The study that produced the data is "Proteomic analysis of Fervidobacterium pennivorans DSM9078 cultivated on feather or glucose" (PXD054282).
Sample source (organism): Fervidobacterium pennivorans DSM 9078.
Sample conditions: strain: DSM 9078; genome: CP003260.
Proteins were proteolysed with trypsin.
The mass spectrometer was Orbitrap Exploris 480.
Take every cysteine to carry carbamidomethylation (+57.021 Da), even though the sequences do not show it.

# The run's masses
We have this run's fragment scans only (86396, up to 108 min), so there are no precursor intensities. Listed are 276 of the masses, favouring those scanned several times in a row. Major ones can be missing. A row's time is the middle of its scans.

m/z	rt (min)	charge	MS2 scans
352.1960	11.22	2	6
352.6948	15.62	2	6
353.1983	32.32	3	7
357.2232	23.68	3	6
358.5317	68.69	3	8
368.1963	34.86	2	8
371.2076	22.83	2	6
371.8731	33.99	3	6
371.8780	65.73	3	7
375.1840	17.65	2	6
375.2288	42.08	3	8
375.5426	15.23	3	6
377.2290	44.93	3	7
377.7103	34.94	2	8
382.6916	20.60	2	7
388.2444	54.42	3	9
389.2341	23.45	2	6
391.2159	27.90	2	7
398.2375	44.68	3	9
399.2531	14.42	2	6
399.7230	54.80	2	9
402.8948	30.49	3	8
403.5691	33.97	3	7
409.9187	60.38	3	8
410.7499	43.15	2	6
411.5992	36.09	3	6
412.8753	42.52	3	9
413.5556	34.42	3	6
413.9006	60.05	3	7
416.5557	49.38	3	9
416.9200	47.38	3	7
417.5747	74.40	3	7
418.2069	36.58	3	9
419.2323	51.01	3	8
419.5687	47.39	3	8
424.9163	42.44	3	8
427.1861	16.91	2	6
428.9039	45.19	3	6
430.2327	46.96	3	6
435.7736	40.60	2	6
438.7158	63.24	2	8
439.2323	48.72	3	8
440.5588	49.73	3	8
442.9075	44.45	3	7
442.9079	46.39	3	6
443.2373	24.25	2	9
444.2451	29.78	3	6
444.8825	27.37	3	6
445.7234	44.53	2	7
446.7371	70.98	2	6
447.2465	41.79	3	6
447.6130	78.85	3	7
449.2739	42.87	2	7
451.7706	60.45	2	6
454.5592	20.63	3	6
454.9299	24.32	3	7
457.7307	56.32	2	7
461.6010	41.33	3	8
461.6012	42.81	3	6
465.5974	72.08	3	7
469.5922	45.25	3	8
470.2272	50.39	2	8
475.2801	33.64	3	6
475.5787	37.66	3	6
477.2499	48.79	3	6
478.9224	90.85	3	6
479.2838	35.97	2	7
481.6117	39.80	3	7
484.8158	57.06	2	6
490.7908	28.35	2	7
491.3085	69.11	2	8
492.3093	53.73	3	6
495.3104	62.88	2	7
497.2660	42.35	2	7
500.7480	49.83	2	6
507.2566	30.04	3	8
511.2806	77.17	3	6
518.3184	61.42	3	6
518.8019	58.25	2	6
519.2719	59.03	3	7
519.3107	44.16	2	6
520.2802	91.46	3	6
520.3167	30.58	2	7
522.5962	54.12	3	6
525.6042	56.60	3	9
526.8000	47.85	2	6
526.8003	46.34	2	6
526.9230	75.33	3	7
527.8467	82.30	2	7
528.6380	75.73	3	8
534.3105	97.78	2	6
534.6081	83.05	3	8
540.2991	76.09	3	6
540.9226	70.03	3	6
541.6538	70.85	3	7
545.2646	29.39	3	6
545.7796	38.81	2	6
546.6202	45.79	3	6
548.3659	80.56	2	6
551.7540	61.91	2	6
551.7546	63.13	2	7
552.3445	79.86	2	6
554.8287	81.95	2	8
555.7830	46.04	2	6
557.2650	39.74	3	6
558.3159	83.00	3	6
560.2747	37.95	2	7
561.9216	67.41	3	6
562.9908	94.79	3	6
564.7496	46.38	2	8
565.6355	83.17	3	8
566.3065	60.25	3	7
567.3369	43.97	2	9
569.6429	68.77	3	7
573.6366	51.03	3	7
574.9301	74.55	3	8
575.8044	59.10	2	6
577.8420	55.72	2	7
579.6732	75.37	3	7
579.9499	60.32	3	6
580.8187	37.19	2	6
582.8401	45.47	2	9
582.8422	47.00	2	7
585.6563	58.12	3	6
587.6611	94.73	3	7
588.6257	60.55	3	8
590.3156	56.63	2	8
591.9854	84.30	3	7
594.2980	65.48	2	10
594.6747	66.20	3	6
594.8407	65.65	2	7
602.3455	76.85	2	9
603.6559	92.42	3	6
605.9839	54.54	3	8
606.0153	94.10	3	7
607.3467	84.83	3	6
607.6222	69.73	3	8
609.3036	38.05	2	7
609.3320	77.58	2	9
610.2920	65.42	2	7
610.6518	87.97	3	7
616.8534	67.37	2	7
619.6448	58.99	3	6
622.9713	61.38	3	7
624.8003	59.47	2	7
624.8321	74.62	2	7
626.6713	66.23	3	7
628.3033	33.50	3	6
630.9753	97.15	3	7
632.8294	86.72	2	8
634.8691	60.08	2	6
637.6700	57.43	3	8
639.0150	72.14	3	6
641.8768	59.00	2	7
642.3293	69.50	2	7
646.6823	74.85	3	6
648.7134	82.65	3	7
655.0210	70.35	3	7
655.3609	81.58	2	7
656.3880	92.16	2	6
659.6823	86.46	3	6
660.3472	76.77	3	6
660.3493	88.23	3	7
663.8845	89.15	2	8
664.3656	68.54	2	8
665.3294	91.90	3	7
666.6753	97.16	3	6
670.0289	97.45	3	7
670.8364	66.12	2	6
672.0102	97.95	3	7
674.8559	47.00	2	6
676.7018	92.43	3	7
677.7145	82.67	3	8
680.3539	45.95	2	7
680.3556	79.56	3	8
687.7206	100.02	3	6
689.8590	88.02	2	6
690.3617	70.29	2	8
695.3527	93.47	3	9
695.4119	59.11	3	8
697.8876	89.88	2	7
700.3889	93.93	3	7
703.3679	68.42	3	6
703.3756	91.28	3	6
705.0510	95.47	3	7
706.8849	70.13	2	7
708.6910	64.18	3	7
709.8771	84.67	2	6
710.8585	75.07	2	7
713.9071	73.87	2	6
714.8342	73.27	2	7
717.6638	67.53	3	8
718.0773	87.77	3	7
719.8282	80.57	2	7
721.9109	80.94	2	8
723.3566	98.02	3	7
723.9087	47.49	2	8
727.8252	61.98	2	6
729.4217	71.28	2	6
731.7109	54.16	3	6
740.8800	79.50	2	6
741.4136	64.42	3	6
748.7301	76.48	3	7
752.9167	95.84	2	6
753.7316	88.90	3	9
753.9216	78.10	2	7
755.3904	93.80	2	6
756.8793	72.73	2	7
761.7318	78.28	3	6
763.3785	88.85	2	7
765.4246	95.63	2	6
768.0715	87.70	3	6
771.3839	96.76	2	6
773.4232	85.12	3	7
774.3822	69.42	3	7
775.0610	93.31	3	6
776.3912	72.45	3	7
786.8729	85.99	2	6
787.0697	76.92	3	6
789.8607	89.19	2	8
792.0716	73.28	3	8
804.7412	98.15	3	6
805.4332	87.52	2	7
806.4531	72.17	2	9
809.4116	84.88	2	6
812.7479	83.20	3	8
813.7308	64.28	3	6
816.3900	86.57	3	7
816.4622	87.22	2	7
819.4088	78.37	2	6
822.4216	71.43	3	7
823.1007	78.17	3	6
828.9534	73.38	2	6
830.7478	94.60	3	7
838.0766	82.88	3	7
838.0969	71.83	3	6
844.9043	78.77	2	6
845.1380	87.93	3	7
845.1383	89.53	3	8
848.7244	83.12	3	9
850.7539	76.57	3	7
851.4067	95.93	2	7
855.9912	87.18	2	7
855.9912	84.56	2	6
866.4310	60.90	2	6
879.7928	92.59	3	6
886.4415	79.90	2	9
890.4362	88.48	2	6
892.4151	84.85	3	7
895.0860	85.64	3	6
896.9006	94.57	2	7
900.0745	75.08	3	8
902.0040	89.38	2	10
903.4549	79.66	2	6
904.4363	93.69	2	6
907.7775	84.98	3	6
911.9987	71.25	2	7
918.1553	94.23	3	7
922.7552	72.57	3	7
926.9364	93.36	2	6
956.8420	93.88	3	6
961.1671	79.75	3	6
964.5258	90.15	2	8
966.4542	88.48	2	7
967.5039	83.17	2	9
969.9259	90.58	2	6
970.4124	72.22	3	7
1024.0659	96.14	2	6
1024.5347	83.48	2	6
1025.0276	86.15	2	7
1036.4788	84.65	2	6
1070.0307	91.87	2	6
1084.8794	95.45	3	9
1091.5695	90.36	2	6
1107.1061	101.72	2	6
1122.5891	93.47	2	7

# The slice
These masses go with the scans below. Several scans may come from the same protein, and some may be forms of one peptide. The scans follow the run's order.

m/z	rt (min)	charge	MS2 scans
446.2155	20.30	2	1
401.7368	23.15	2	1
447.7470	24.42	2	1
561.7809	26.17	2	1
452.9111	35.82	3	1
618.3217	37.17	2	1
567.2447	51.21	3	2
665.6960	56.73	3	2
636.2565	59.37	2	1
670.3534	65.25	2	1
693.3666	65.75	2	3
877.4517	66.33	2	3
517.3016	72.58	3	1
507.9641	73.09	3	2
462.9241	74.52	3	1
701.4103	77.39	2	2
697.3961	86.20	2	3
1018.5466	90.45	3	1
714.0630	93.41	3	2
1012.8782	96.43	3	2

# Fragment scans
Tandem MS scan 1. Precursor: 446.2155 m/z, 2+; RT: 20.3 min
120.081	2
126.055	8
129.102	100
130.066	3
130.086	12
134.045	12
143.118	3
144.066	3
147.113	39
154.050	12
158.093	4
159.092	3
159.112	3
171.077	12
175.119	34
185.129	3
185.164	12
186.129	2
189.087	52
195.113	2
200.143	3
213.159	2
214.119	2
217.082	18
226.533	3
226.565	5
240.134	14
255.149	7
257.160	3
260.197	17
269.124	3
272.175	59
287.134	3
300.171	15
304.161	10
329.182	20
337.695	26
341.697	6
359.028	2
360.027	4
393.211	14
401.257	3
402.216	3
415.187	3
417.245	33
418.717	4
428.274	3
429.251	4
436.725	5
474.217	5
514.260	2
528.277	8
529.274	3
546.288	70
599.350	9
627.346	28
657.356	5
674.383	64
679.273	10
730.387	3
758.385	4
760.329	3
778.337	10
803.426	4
Matched peaks: no assignments
Proposed peptide: no reliable match

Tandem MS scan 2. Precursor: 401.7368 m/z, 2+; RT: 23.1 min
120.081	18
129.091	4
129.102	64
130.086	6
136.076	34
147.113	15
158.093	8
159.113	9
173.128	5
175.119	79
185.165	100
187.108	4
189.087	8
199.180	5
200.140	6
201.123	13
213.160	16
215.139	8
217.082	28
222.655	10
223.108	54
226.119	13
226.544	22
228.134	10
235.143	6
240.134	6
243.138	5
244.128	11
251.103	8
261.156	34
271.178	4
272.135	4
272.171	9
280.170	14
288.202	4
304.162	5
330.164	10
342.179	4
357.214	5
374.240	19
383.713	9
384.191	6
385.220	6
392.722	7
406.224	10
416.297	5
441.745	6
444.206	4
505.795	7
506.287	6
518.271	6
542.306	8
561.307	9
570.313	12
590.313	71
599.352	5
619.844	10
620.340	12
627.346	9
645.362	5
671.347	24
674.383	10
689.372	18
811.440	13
Matched peaks:
y1-18 129.102
y1-17 130.086
y1 147.113
a2 185.165
b2 213.160
y4-18^2+ 243.138
y2-17 244.128
y2 261.156
internal SEL 330.164
y3-17 357.214
y3 374.240
internal SELN 444.206
y5 590.313
Proposed peptide: LVSELNK
Confidence: 80%
Close rivals: something else (20%)
Protein: Methyl-accepting chemotaxis protein (Ferpe_1352, H9UD36), if the peptide is right

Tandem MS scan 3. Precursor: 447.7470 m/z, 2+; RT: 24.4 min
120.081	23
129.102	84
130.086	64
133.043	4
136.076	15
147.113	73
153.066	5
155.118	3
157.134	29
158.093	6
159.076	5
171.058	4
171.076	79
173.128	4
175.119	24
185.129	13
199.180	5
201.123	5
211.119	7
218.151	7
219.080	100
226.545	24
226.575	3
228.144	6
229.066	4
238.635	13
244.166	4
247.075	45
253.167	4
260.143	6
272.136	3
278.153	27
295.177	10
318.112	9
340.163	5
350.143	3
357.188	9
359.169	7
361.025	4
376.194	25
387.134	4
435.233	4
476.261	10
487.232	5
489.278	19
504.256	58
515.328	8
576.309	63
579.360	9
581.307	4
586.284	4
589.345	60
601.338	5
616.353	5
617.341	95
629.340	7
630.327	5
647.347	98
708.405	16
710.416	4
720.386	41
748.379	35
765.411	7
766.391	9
Matched peaks:
Imm-F 120.081
y1-18 129.102
y1-17 130.086
y1 147.113
b2-17 211.119
b2 228.144
y2-18 260.143
y2 278.153
b3-17 340.163
b3 357.188
a4 476.261
b4-17 487.232
b4 504.256
a5 589.345
b5 617.341
a6 720.386
b6 748.379
Proposed peptide: AREFIMK
Confidence: 98%
Close rivals: none in contention
Protein: Proline--tRNA ligase (proS, H9UAR4)
Likely interfering peptide: DMASISNR (2+), giving y1 175.119, b2 247.075, b3 318.112, y3 376.194, y4 489.278, y5 576.309, y6 647.347

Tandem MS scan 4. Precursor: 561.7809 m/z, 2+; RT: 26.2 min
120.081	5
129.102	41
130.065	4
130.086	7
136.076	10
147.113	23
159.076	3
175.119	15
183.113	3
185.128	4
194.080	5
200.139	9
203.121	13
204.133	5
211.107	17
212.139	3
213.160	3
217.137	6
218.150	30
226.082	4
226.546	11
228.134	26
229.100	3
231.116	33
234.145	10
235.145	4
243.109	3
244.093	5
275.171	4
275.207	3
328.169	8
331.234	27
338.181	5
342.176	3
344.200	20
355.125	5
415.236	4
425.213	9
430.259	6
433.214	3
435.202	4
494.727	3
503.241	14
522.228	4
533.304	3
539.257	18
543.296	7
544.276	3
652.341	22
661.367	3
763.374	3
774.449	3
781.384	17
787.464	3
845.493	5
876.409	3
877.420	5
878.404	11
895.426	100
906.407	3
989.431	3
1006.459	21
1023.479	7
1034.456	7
Matched peaks:
Imm-Y 136.076
y1 175.119
a2 200.139
b2-17 211.107
internal NE-18 226.082
b2 228.134
internal QN 243.109
internal NE 244.093
y2 338.181
b3 342.176
y3 425.213
y8-18^2+ 503.241
y4-17 522.228
y4 539.257
y5 652.341
y6-18 763.374
y6 781.384
y7-18 877.420
y7-17 878.404
y7 895.426
y8-17 1006.459
y8 1023.479
Proposed peptide: VQNELNSYR
Confidence: 99%
Close rivals: none in contention
Protein: Proline--tRNA ligase (proS, H9UAR4)

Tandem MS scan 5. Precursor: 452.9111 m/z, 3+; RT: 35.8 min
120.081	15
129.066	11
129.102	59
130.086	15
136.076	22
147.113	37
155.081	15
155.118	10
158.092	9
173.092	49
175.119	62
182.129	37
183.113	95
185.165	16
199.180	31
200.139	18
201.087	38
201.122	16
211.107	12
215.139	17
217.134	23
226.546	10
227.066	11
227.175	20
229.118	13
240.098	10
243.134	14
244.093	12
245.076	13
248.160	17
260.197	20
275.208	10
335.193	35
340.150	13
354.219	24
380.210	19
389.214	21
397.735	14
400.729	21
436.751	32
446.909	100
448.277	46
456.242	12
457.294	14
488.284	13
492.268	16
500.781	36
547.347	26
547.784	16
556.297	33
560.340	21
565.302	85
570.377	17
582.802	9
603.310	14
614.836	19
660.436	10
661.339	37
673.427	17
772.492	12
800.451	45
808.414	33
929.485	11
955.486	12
Matched peaks:
y1-17 158.092
y1 175.119
a2 200.139
b2-17 211.107
b3-17 340.150
y6^2+ 380.210
y3 389.214
y7^2+ 436.751
prec-18^3+ 446.909
y4 488.284
y8-17^2+ 492.268
y8^2+ 500.781
y9-18^2+ 556.297
y9^2+ 565.302
b10-18^2+ 582.802
y5 603.310
y10^2+ 614.836
Proposed peptide: QVEQLRDVVDR
Confidence: 99%
Close rivals: none in contention
Protein: Methyl-accepting chemotaxis protein (Ferpe_1352, H9UD36)

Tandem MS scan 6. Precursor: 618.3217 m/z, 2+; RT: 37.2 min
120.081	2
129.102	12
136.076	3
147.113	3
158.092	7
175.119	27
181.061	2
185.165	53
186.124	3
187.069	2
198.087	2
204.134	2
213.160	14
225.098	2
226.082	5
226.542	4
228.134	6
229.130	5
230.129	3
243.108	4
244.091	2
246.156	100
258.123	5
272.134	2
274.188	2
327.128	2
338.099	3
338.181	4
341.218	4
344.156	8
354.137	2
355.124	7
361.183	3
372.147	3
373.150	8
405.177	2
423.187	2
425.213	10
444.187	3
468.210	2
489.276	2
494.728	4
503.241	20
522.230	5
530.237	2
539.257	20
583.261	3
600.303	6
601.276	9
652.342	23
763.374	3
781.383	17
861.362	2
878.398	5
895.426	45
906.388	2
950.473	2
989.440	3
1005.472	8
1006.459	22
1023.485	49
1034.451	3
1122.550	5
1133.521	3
Compared with scan 4, this peptide measures about 113.08 Da heavier. Shared peaks include scan 4's y1, y2, y3, y4, y5, y6, y7 and y8. Moved by the same mass: that scan's b2 to 341.218 (b3 here).
Matched peaks:
Imm-Y 136.076
y1-17 158.092
y1 175.119
a2 185.165
b2 213.160
internal NE-18 226.082
internal VQ 228.134
internal QN 243.108
internal NE 244.091
y2 338.181
b3 341.218
y3 425.213
y8-18^2+ 503.241
y4-17 522.230
y4 539.257
y5 652.342
y6-18 763.374
y6 781.383
y7-17 878.398
y7 895.426
y8-18 1005.472
y8-17 1006.459
y8 1023.485
y9 1122.550
Proposed peptide: LVQNELNSYR
Confidence: 99%
Close rivals: none in contention
Protein: Proline--tRNA ligase (proS, H9UAR4)

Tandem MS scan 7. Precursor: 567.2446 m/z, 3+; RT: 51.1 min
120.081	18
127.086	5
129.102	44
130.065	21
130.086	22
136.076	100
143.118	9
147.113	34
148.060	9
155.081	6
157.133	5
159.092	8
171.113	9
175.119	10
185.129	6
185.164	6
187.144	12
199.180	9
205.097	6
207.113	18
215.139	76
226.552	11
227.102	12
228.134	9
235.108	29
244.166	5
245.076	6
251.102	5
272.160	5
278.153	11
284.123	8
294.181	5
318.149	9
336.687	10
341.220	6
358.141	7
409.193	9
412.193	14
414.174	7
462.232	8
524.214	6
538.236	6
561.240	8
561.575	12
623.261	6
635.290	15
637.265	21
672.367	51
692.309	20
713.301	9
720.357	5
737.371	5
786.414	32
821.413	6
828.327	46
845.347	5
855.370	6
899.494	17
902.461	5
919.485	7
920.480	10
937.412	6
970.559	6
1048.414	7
Matched peaks:
internal GP-28 127.086
y1-18 129.102
y1-17 130.086
Imm-Y 136.076
y1 147.113
internal GP 155.081
Imm-W 159.092
y3^2+ 205.097
internal PE 227.102
y2 278.153
internal GPE 284.123
y5^2+ 318.149
internal PEM 358.141
y3 409.193
b4-17 412.193
b7-18^2+ 414.174
b9-18^2+ 524.214
y4 538.236
prec-18^3+ 561.240
prec-17^3+ 561.575
y5 635.290
b11-18^2+ 637.265
y6 692.309
b6-17 713.301
b7-17 828.327
b7 845.347
y7 855.370
b9-17 1048.414
Proposed peptide: QSGRWDDYGPEMMK
Confidence: 99%
Close rivals: none in contention
Protein: Proline--tRNA ligase (proS, H9UAR4)
Likely interfering peptide: YAINPLTGER (2+), giving y1 175.119, b2 235.108, b4 462.232, b6 672.367, y7 786.414, y8 899.494

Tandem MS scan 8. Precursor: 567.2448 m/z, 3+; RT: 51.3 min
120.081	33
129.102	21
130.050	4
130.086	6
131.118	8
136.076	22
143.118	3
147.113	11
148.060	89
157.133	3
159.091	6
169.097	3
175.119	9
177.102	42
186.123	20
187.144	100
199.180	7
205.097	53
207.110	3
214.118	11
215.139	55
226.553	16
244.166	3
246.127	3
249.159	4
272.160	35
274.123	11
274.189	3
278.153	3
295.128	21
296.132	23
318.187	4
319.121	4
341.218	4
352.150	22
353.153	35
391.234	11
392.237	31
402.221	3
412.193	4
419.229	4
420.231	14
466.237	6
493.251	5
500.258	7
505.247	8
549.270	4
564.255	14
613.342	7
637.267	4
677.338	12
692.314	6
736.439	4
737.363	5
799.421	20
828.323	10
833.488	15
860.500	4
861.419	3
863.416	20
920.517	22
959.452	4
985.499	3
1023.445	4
The same precursor as scan 7 and at about the same time. Shared peaks include that scan's y1, y2, y3^2+ and y6.
Matched peaks:
y1-18 129.102
y1-17 130.086
Imm-Y 136.076
y1 147.113
Imm-W 159.091
y3^2+ 205.097
y2 278.153
b4-17 412.193
b11-18^2+ 637.267
y6 692.314
b7-17 828.323
Proposed peptide: QSGRWDDYGPEMMK
Confidence: 90%
Close rivals: none in contention
Protein: Proline--tRNA ligase (proS, H9UAR4)

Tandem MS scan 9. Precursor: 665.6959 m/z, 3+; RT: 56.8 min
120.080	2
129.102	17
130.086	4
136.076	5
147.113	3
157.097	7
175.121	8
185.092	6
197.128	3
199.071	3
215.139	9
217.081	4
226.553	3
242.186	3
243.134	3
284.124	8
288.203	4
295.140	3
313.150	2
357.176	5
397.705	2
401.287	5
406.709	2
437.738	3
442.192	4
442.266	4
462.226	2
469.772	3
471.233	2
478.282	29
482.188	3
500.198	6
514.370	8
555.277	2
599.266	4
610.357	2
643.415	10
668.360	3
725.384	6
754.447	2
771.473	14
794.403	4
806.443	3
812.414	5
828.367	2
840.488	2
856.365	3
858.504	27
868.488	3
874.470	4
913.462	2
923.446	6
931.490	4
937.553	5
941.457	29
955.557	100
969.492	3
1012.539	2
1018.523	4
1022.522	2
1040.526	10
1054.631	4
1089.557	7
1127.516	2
Matched peaks:
internal PS-28 157.097
y1 175.121
internal PS 185.092
internal VP 197.128
internal SE-18 199.071
internal EL-28 215.139
internal SE 217.081
b2 242.186
internal EL 243.134
internal PAD 284.124
y2 288.203
internal PSQ-18 295.140
internal PSQ 313.150
b8-18^2+ 397.705
y3 401.287
b8^2+ 406.709
internal PSQE 442.192
b4 442.266
b9-18^2+ 462.226
y8-17^2+ 469.772
b9^2+ 471.233
y8^2+ 478.282
internal PADSE 500.198
y4 514.370
internal PSQEL 555.277
internal PADSEV 599.266
b6 610.357
y5 643.415
internal PSQELL 668.360
b7 725.384
y6-17 754.447
y6 771.473
b8-18 794.403
b8 812.414
y7-18 840.488
y7 858.504
a9 913.462
b9-18 923.446
y8-18 937.553
b9 941.457
y8 955.557
b10-18 1022.522
b10 1040.526
y9 1054.631
Proposed peptide: LKEAPADSEVPSQELLIR
Confidence: 98%
Close rivals: none in contention
Protein: Proline--tRNA ligase (proS, H9UAR4)

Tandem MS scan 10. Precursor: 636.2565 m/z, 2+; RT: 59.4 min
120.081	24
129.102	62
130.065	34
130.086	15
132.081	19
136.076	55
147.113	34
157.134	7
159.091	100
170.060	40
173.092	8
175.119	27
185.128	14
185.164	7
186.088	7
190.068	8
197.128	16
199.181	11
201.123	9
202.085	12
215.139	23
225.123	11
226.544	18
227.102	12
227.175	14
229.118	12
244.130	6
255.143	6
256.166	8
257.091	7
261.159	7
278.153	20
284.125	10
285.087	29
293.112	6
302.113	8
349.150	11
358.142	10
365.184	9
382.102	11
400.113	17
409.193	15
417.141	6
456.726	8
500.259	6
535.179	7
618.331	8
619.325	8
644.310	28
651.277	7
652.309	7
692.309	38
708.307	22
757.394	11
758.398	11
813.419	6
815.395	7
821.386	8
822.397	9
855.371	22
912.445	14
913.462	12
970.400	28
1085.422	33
Against scan 7, this peptide measures about 428.21 Da lighter. Recurring here: that scan's y1, y2, y3, y6 and y7. Shifted by that mass: scan 7's b7 to 417.141 (b3 here).
Matched peaks:
y1-18 129.102
y1-17 130.086
Imm-Y 136.076
y1 147.113
Imm-W 159.091
y2 278.153
internal GPE 284.125
b2 302.113
internal PEM 358.142
y3 409.193
b3 417.141
y6 692.309
y7 855.371
y8 970.400
y9 1085.422
Proposed peptide: WDDYGPEMMK
Confidence: 99%
Close rivals: none in contention
Protein: Proline--tRNA ligase (proS, H9UAR4)

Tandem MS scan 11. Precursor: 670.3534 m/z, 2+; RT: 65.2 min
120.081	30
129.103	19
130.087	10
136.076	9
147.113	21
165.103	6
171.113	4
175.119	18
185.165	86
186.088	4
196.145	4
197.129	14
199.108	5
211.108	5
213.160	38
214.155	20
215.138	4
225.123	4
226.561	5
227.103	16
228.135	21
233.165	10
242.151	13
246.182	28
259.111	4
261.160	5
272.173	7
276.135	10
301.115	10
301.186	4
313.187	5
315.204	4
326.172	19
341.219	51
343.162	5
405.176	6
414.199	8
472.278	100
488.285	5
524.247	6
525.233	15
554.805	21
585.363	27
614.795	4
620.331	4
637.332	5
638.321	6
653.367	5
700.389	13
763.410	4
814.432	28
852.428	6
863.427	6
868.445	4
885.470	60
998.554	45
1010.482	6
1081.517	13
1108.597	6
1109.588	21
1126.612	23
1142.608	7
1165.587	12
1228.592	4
Matched peaks:
y1 175.119
b2 211.108
y4 488.285
b7 852.428
b10 1165.587
Proposed peptide: [-17.0265]-QVEQLRDVVDR
Confidence: 85%
Close rivals: something else (15%)
Protein: Methyl-accepting chemotaxis protein (Ferpe_1352, H9UD36)
Likely interfering peptide: IVQLANDLPEVK (2+), giving y1 147.113, b2 213.160, y2 246.182, b3 341.219, y4 472.278, y5 585.363, y6 700.389, y7 814.432, y8 885.470, y9 998.554, y10 1126.612

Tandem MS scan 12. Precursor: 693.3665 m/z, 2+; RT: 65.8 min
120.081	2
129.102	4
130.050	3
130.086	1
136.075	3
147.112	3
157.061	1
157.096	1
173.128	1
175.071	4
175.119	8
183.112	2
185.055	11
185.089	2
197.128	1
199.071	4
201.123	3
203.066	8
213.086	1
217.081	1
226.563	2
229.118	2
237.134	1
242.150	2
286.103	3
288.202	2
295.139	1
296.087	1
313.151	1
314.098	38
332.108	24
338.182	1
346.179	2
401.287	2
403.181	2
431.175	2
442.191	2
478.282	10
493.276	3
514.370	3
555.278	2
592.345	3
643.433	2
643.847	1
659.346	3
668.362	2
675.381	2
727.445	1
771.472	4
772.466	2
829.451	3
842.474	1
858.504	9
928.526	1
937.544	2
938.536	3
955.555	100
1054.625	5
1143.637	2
Relative to scan 9, the neutral mass is about 609.35 Da lighter. Shared peaks include that scan's y2, y3, y4, y6, y7, y8, y8^2+ and y9. Shifted by that mass: that scan's b8 to 203.066 (b2 here), b9 to 332.108 (b3 here), b10 to 431.175 (b4 here).
Matched peaks:
a2 175.071
y1 175.119
b2-18 185.055
internal VP 197.128
internal SE-18 199.071
internal EV-28 201.123
b2 203.066
internal SE 217.081
internal EV 229.118
y2 288.202
internal PSQ-18 295.139
internal PSQ 313.151
b3-18 314.098
b3 332.108
y3 401.287
a4 403.181
b4 431.175
internal PSQE 442.191
y8^2+ 478.282
y4 514.370
internal PSQEL 555.278
internal PSQELL 668.362
y6 771.472
y7 858.504
y8-18 937.544
y8-17 938.536
y8 955.555
y9 1054.625
Proposed peptide: DSEVPSQELLIR
Confidence: 99%
Close rivals: none in contention
Protein: Proline--tRNA ligase (proS, H9UAR4)

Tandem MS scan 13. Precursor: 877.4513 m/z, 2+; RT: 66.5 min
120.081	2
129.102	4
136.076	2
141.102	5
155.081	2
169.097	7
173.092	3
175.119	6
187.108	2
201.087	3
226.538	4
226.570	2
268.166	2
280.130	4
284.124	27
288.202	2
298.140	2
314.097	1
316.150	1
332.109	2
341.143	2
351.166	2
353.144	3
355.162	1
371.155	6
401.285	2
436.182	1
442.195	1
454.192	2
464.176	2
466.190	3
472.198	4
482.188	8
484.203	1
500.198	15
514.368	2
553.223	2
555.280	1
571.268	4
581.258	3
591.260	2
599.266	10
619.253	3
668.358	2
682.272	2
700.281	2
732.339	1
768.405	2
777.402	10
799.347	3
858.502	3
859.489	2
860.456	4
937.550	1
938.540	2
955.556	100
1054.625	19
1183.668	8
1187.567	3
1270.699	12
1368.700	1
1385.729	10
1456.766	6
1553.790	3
Compared with scan 9, this peptide measures about 241.18 Da lighter. The peaks in common include scan 9's y1, y2, y3, y4, y7, y8 and y9. Moved by the same mass: that scan's b4 to 201.087 (b2 here), b7 to 484.203 (b5 here), b9 to 700.281 (b7 here), b10 to 799.347 (b8 here).
Matched peaks:
internal AP-28 141.102
internal AP 169.097
a2 173.092
y1 175.119
b2 201.087
b3-18 280.130
internal PAD 284.124
y2 288.202
b3 298.140
internal DSE-18 314.097
internal SEV 316.150
internal DSE 332.109
b4-18 351.166
internal APAD 355.162
internal PADS 371.155
y3 401.285
internal PSQE 442.195
b5-18 466.190
b5 484.203
internal PADSE 500.198
y4 514.368
b6-18 553.223
internal PSQEL 555.280
internal PADSEV 599.266
internal PSQELL 668.358
b7-18 682.272
b7 700.281
y14-18^2+ 768.405
b8 799.347
y7 858.502
y8-18 937.550
y8 955.556
y9 1054.625
y10 1183.668
y11 1270.699
y12-17 1368.700
y12 1385.729
y13 1456.766
Proposed peptide: EAPADSEVPSQELLIR
Confidence: 99%
Close rivals: none in contention
Protein: Proline--tRNA ligase (proS, H9UAR4)

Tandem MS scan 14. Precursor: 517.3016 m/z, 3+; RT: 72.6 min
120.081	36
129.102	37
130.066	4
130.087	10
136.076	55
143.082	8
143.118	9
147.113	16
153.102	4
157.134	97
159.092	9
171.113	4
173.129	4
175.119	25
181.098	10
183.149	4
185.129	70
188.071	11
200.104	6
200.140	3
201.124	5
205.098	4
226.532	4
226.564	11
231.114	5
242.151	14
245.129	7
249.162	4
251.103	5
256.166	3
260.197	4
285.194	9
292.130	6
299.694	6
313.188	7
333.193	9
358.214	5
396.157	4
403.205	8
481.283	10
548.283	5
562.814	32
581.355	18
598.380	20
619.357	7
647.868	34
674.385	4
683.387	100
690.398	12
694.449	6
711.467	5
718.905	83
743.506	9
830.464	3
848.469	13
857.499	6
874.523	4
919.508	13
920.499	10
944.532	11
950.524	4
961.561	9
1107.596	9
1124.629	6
Matched peaks:
Imm-Y 136.076
internal AA 143.082
internal GI-28 143.118
a2 157.134
internal GI 171.113
y1 175.119
b2 185.129
internal AAG 200.104
internal AGI 242.151
internal YS 251.103
b3 256.166
a4 285.194
y5^2+ 299.694
b4 313.188
y8^2+ 481.283
y9^2+ 562.814
y5-17 581.355
y5 598.380
y10^2+ 619.357
y11^2+ 647.868
y12-18^2+ 674.385
y12^2+ 683.387
y6 711.467
y13^2+ 718.905
y7-17 857.499
y7 874.523
y8-17 944.532
y8 961.561
y9-17 1107.596
y9 1124.629
Proposed peptide: IAAGIYSYLPLGRR
Confidence: 99%
Close rivals: none in contention
Protein: Proline--tRNA ligase (proS, H9UAR4)

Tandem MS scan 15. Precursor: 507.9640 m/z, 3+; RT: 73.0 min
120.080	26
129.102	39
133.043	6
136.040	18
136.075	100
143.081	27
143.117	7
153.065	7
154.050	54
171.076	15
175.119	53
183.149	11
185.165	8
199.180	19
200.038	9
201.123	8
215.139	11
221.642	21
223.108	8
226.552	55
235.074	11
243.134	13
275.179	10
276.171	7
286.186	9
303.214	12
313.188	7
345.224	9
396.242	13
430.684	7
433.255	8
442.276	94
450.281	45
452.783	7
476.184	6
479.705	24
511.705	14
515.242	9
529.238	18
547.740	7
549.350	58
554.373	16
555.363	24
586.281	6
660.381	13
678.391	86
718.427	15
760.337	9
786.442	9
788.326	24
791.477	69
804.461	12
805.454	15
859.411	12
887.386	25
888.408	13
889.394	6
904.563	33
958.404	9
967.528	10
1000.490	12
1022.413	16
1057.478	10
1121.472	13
Matched peaks:
Imm-Y 136.075
y1 175.119
y4^2+ 221.642
internal IAAG 313.188
y3 345.224
y4 442.276
b6 554.373
y5 555.363
y6 718.427
b8-18 786.442
b8 804.461
y7 805.454
b9 967.528
Proposed peptide: KIAAGIYSYLPLGR
Confidence: 99%
Close rivals: none in contention
Protein: Proline--tRNA ligase (proS, H9UAR4)

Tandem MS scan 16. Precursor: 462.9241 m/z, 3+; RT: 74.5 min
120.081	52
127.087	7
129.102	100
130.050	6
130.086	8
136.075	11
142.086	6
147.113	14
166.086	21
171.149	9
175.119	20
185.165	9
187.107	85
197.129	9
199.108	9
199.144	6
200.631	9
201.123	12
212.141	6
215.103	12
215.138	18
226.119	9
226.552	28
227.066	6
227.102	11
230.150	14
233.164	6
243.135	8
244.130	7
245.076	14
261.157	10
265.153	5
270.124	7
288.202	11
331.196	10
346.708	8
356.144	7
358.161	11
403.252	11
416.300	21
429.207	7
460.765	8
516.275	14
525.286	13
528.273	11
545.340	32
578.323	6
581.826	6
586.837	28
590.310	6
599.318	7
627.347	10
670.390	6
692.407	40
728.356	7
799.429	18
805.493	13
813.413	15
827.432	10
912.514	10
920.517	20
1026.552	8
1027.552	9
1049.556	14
Matched peaks:
y1-18 129.102
y1-17 130.086
y1 147.113
a2 187.107
b2 215.103
y2-17 244.130
y2 261.157
y10-17^2+ 578.323
y10^2+ 586.837
y5 590.310
Proposed peptide: DVVDRLVSELNK
Confidence: 90%
Close rivals: none in contention
Protein: Methyl-accepting chemotaxis protein (Ferpe_1352, H9UD36)

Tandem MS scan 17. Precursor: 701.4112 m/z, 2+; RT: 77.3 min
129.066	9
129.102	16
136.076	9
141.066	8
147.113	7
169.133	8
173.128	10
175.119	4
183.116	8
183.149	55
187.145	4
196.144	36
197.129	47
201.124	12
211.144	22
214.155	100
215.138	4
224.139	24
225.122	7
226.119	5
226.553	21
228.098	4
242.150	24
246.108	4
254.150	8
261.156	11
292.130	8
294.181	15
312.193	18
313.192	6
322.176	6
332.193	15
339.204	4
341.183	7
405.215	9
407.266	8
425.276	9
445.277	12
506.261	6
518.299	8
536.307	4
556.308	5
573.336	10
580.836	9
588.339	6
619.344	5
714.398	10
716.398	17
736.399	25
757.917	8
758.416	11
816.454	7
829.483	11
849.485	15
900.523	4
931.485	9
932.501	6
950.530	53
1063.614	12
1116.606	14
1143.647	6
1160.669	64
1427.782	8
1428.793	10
Matched peaks:
y1-18 129.102
Imm-Y 136.076
y1 147.113
internal LP-28 183.149
internal IT-28 187.145
internal IT-18 197.129
internal LP 211.144
a2 214.155
internal IT 215.138
b2-18 224.139
b2-17 225.122
b2 242.150
y2 261.156
internal YQ 292.130
internal PIT-18 294.181
internal PIT 312.193
b3-17 322.176
y3 332.193
b3 339.204
internal LYQ 405.215
internal LPIT 425.276
y4 445.277
internal TLYQ 506.261
internal LYQI 518.299
b5-17 536.307
y5-17 556.308
y5 573.336
y10^2+ 580.836
internal PITLY 588.339
internal PITLYQ 716.398
y6 736.399
b7 829.483
y7 849.485
y8 950.530
y9 1063.614
y10-17 1143.647
y10 1160.669
Proposed peptide: QLPITLYQIANK
Confidence: 99%
Close rivals: none in contention
Protein: Proline--tRNA ligase (proS, H9UAR4)
Likely interfering peptide: ISASLISPTLGKDALEQSLR (3+), giving y1 175.119, b2 201.124, y7 816.454, y8 931.485, y10 1116.606, y13 1427.782

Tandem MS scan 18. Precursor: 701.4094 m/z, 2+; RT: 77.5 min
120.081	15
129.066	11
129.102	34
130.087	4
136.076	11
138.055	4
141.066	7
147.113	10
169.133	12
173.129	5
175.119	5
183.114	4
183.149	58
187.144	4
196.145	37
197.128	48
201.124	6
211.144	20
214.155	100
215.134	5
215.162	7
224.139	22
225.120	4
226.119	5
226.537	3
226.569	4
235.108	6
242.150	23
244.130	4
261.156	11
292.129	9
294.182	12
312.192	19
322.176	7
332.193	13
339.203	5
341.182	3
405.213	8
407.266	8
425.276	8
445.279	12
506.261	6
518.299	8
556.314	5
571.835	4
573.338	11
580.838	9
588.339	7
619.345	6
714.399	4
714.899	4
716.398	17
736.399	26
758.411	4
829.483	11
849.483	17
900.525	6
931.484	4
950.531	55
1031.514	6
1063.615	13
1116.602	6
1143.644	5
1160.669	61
Same precursor as scan 17 and at about the same time. Shared peaks include that scan's y4, y5, y6, y7, y8, y9, y10 and y10^2+.
Matched peaks:
y1-18 129.102
y1-17 130.087
Imm-Y 136.076
y1 147.113
internal LP-28 183.149
internal LP 211.144
a2 214.155
b2-18 224.139
b2 242.150
y2-17 244.130
y2 261.156
internal YQ 292.129
internal PIT-18 294.182
internal PIT 312.192
b3-17 322.176
y3 332.193
b3 339.203
internal LYQ 405.213
internal LPIT 425.276
y4 445.279
internal TLYQ 506.261
internal LYQI 518.299
y5-17 556.314
y10-18^2+ 571.835
y5 573.338
y10^2+ 580.838
internal PITLY 588.339
internal PITLYQ 716.398
y6 736.399
b7 829.483
y7 849.483
y8 950.531
y9 1063.615
y10-17 1143.644
y10 1160.669
Proposed peptide: QLPITLYQIANK
Confidence: 99%
Close rivals: none in contention
Protein: Proline--tRNA ligase (proS, H9UAR4)

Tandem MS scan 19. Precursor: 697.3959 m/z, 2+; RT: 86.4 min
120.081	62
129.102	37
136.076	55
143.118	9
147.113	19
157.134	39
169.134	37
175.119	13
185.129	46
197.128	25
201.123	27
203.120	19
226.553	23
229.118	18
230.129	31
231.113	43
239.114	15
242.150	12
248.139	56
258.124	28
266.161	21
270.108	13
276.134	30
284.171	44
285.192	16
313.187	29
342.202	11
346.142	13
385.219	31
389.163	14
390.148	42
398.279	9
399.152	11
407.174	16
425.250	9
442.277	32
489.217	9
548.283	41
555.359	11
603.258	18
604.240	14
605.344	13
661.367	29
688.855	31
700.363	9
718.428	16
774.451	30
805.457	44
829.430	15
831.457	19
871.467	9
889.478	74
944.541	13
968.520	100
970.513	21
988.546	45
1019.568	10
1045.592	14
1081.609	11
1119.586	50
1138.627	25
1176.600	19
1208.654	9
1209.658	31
Against scan 15, this peptide measures about 128.09 Da lighter. The peaks in common include that scan's y1, y4, y5, y6 and y7.
Matched peaks:
Imm-Y 136.076
a2 157.134
y1 175.119
b2 185.129
internal AGI 242.150
a4 285.192
b4 313.187
y4-17 425.250
y4 442.277
y5 555.359
y6 718.428
y7 805.457
y8 968.520
y9 1081.609
y10 1138.627
y11 1209.658
Proposed peptide: IAAGIYSYLPLGR
Confidence: 99%
Close rivals: none in contention
Protein: Proline--tRNA ligase (proS, H9UAR4)

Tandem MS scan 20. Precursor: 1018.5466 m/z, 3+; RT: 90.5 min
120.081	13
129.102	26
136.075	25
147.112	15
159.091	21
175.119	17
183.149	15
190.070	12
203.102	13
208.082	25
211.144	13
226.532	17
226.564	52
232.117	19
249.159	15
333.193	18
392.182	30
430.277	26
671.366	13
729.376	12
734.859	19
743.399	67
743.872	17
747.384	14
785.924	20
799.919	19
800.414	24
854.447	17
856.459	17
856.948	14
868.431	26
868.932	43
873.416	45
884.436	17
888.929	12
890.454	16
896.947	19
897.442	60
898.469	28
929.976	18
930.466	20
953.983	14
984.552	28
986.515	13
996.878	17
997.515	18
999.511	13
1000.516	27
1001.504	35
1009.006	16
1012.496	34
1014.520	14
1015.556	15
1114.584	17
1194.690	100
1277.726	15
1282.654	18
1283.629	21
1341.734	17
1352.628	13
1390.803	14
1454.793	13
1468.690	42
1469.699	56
Matched peaks:
y1-18 129.102
y1 147.112
Imm-W 159.091
y2 333.193
y11^2+ 671.366
b13-17^2+ 734.859
y6 743.399
b14^2+ 799.919
b14^2+ iso1 800.414
y7-17 854.447
b15^2+ 856.459
b7 873.416
b16^2+ 929.976
y8 984.552
prec-64^3+ 996.878
b8 1001.504
b9 1114.584
y10 1194.690
y11-64 1277.726
y11 1341.734
y12-64 1390.803
y12 1454.793
b13-17 1468.690
b13-17 iso1 1469.699
Proposed peptide: IVREEMDKIGANEILM[+15.9949]PIIQPAELWK with an M+1 precursor
Confidence: 90%
Close rivals: none in contention
Protein: Proline--tRNA ligase (proS, H9UAR4)

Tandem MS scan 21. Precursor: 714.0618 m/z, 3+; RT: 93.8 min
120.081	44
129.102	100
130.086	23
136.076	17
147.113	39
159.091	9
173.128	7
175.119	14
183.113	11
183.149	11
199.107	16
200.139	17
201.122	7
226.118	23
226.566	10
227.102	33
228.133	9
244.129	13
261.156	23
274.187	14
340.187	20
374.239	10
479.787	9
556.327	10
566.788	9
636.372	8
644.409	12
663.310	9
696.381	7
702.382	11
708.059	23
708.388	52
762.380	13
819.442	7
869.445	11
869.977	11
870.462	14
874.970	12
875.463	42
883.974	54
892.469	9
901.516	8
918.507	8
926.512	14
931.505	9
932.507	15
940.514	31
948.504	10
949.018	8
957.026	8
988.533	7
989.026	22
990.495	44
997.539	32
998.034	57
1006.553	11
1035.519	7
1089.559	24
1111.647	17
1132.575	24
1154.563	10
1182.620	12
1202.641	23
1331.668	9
Matched peaks:
y1-18 129.102
y1-17 130.086
y1 147.113
a2 200.139
b2 228.133
y2-17 244.129
y2 261.156
y3 374.239
y8^2+ 479.787
y11^2+ 636.372
prec-18^3+ 708.059
prec-17^3+ 708.388
b14^2+ 819.442
b7 869.445
b15-18^2+ 874.970
b15-17^2+ 875.463
b15^2+ 883.974
b16-18^2+ 931.505
b16^2+ 940.514
y16-17^2+ 948.504
y16^2+ 957.026
b17-18^2+ 988.533
b17-17^2+ 989.026
b17^2+ 997.539
b17^2+ iso1 998.034
y17^2+ 1006.553
b10 1182.620
Proposed peptide: QVEQLRDVVDRLVSELNK
Confidence: 90%
Close rivals: none in contention
Protein: Methyl-accepting chemotaxis protein (Ferpe_1352, H9UD36)

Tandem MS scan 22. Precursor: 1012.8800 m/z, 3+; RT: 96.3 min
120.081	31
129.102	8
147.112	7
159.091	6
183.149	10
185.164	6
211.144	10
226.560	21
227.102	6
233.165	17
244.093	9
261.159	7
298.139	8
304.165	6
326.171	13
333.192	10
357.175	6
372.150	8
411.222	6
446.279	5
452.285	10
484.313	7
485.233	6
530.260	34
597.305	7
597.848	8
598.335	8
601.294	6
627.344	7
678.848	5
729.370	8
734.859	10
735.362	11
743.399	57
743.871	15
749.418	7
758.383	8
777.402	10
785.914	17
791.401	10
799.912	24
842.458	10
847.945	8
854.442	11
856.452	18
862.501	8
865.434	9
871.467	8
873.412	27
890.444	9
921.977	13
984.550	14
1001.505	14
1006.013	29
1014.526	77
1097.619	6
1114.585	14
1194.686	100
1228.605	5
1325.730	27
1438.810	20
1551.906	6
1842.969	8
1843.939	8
Matched peaks:
y1-18 129.102
y1 147.112
Imm-W 159.091
internal PI-28 183.149
a2 185.164
internal PI 211.144
internal NE 244.093
internal PAE 298.139
y2 333.192
internal NEI 357.175
internal GANE 372.150
internal PAEL 411.222
y3 446.279
internal PIIQ 452.285
internal PAELW 597.305
y10^2+ 597.848
b5 627.344
b12^2+ 678.848
b13-17^2+ 734.859
b13-17^2+ iso1 735.362
y6 743.399
b6 758.383
b14-17^2+ 791.401
b14^2+ 799.912
b15-17^2+ 847.945
y7-17 854.442
b15^2+ 856.452
y7 871.467
b7 873.412
b16^2+ 921.977
y8 984.550
b8 1001.505
y9 1097.619
b9 1114.585
y10 1194.686
y11 1325.730
y12 1438.810
y13 1551.906
Proposed peptide: IVREEMDKIGANEILMPIIQPAELWK
Confidence: 99%
Close rivals: none in contention
Protein: Proline--tRNA ligase (proS, H9UAR4)

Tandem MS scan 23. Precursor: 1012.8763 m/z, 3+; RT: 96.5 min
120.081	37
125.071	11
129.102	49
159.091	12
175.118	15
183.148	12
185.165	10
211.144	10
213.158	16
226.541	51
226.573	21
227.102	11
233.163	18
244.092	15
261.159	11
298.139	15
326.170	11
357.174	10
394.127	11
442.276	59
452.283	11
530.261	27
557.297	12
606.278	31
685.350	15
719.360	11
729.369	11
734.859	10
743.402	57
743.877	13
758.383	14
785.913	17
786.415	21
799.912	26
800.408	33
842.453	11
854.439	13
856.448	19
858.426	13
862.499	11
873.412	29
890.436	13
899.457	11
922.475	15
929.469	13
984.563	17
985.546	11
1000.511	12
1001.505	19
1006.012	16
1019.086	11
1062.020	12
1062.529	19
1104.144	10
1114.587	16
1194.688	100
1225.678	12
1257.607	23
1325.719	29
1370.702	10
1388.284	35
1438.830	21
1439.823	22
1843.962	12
Same precursor as scan 22 and at about the same time. The peaks in common include that scan's b9, b14^2+, b15^2+, y6, y8, y10, y11 and y12.
Matched peaks:
y1-18 129.102
Imm-W 159.091
a2 185.165
b2 213.158
internal PAE 298.139
internal NEI 357.174
internal PIIQ 452.283
y4-18 557.297
b13-17^2+ 734.859
y6 743.402
b6 758.383
b14^2+ 799.912
b14^2+ iso1 800.408
y7-17 854.439
b15^2+ 856.448
b7 873.412
y8 984.563
b8 1001.505
b9 1114.587
y10 1194.688
y11 1325.719
y12 1438.830
y12 iso1 1439.823
Proposed peptide: IVREEMDKIGANEILMPIIQPAELWK
Confidence: 90%
Close rivals: none in contention
Protein: Proline--tRNA ligase (proS, H9UAR4)

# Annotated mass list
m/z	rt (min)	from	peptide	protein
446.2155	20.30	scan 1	unlabelled	-
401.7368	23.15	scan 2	LVSELNK (uncertain)	Methyl-accepting chemotaxis protein (H9UD36), if the peptide is right
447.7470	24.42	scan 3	AREFIMK	proS
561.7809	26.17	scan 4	VQNELNSYR	proS
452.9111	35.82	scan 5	QVEQLRDVVDR	Methyl-accepting chemotaxis protein (H9UD36)
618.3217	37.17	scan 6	LVQNELNSYR	proS
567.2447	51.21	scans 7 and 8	QSGRWDDYGPEMMK	proS
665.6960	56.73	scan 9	LKEAPADSEVPSQELLIR	proS
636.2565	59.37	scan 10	WDDYGPEMMK	proS
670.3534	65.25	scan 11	[-17.0265]-QVEQLRDVVDR	Methyl-accepting chemotaxis protein (H9UD36)
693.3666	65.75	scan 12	DSEVPSQELLIR	proS
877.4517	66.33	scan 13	EAPADSEVPSQELLIR	proS
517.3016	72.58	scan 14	IAAGIYSYLPLGRR	proS
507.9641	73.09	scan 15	KIAAGIYSYLPLGR	proS
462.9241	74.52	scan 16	DVVDRLVSELNK	Methyl-accepting chemotaxis protein (H9UD36)
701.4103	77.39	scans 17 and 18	QLPITLYQIANK	proS
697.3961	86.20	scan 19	IAAGIYSYLPLGR	proS
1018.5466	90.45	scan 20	IVREEMDKIGANEILM[+15.9949]PIIQPAELWK with an M+1 precursor	proS
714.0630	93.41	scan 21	QVEQLRDVVDRLVSELNK	Methyl-accepting chemotaxis protein (H9UD36)
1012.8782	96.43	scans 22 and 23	IVREEMDKIGANEILMPIIQPAELWK	proS

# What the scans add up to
- Scans 3, 4, 6, 7, 8, 9, 10, 12, 13, 14, 15, 17, 18, 19, 20, 22 and 23: 13 peptides of Proline--tRNA ligase (proS, H9UAR4). These scans cover residues 11-28, 34-48, 56-95, 117-138 and 152-158 of its 572 residues.
- Scans 5, 11, 16 and 21: 3 peptides of Methyl-accepting chemotaxis protein (Ferpe_1352, H9UD36). These scans cover residues 554-571 of its 574 residues. Scan 2 may belong here too.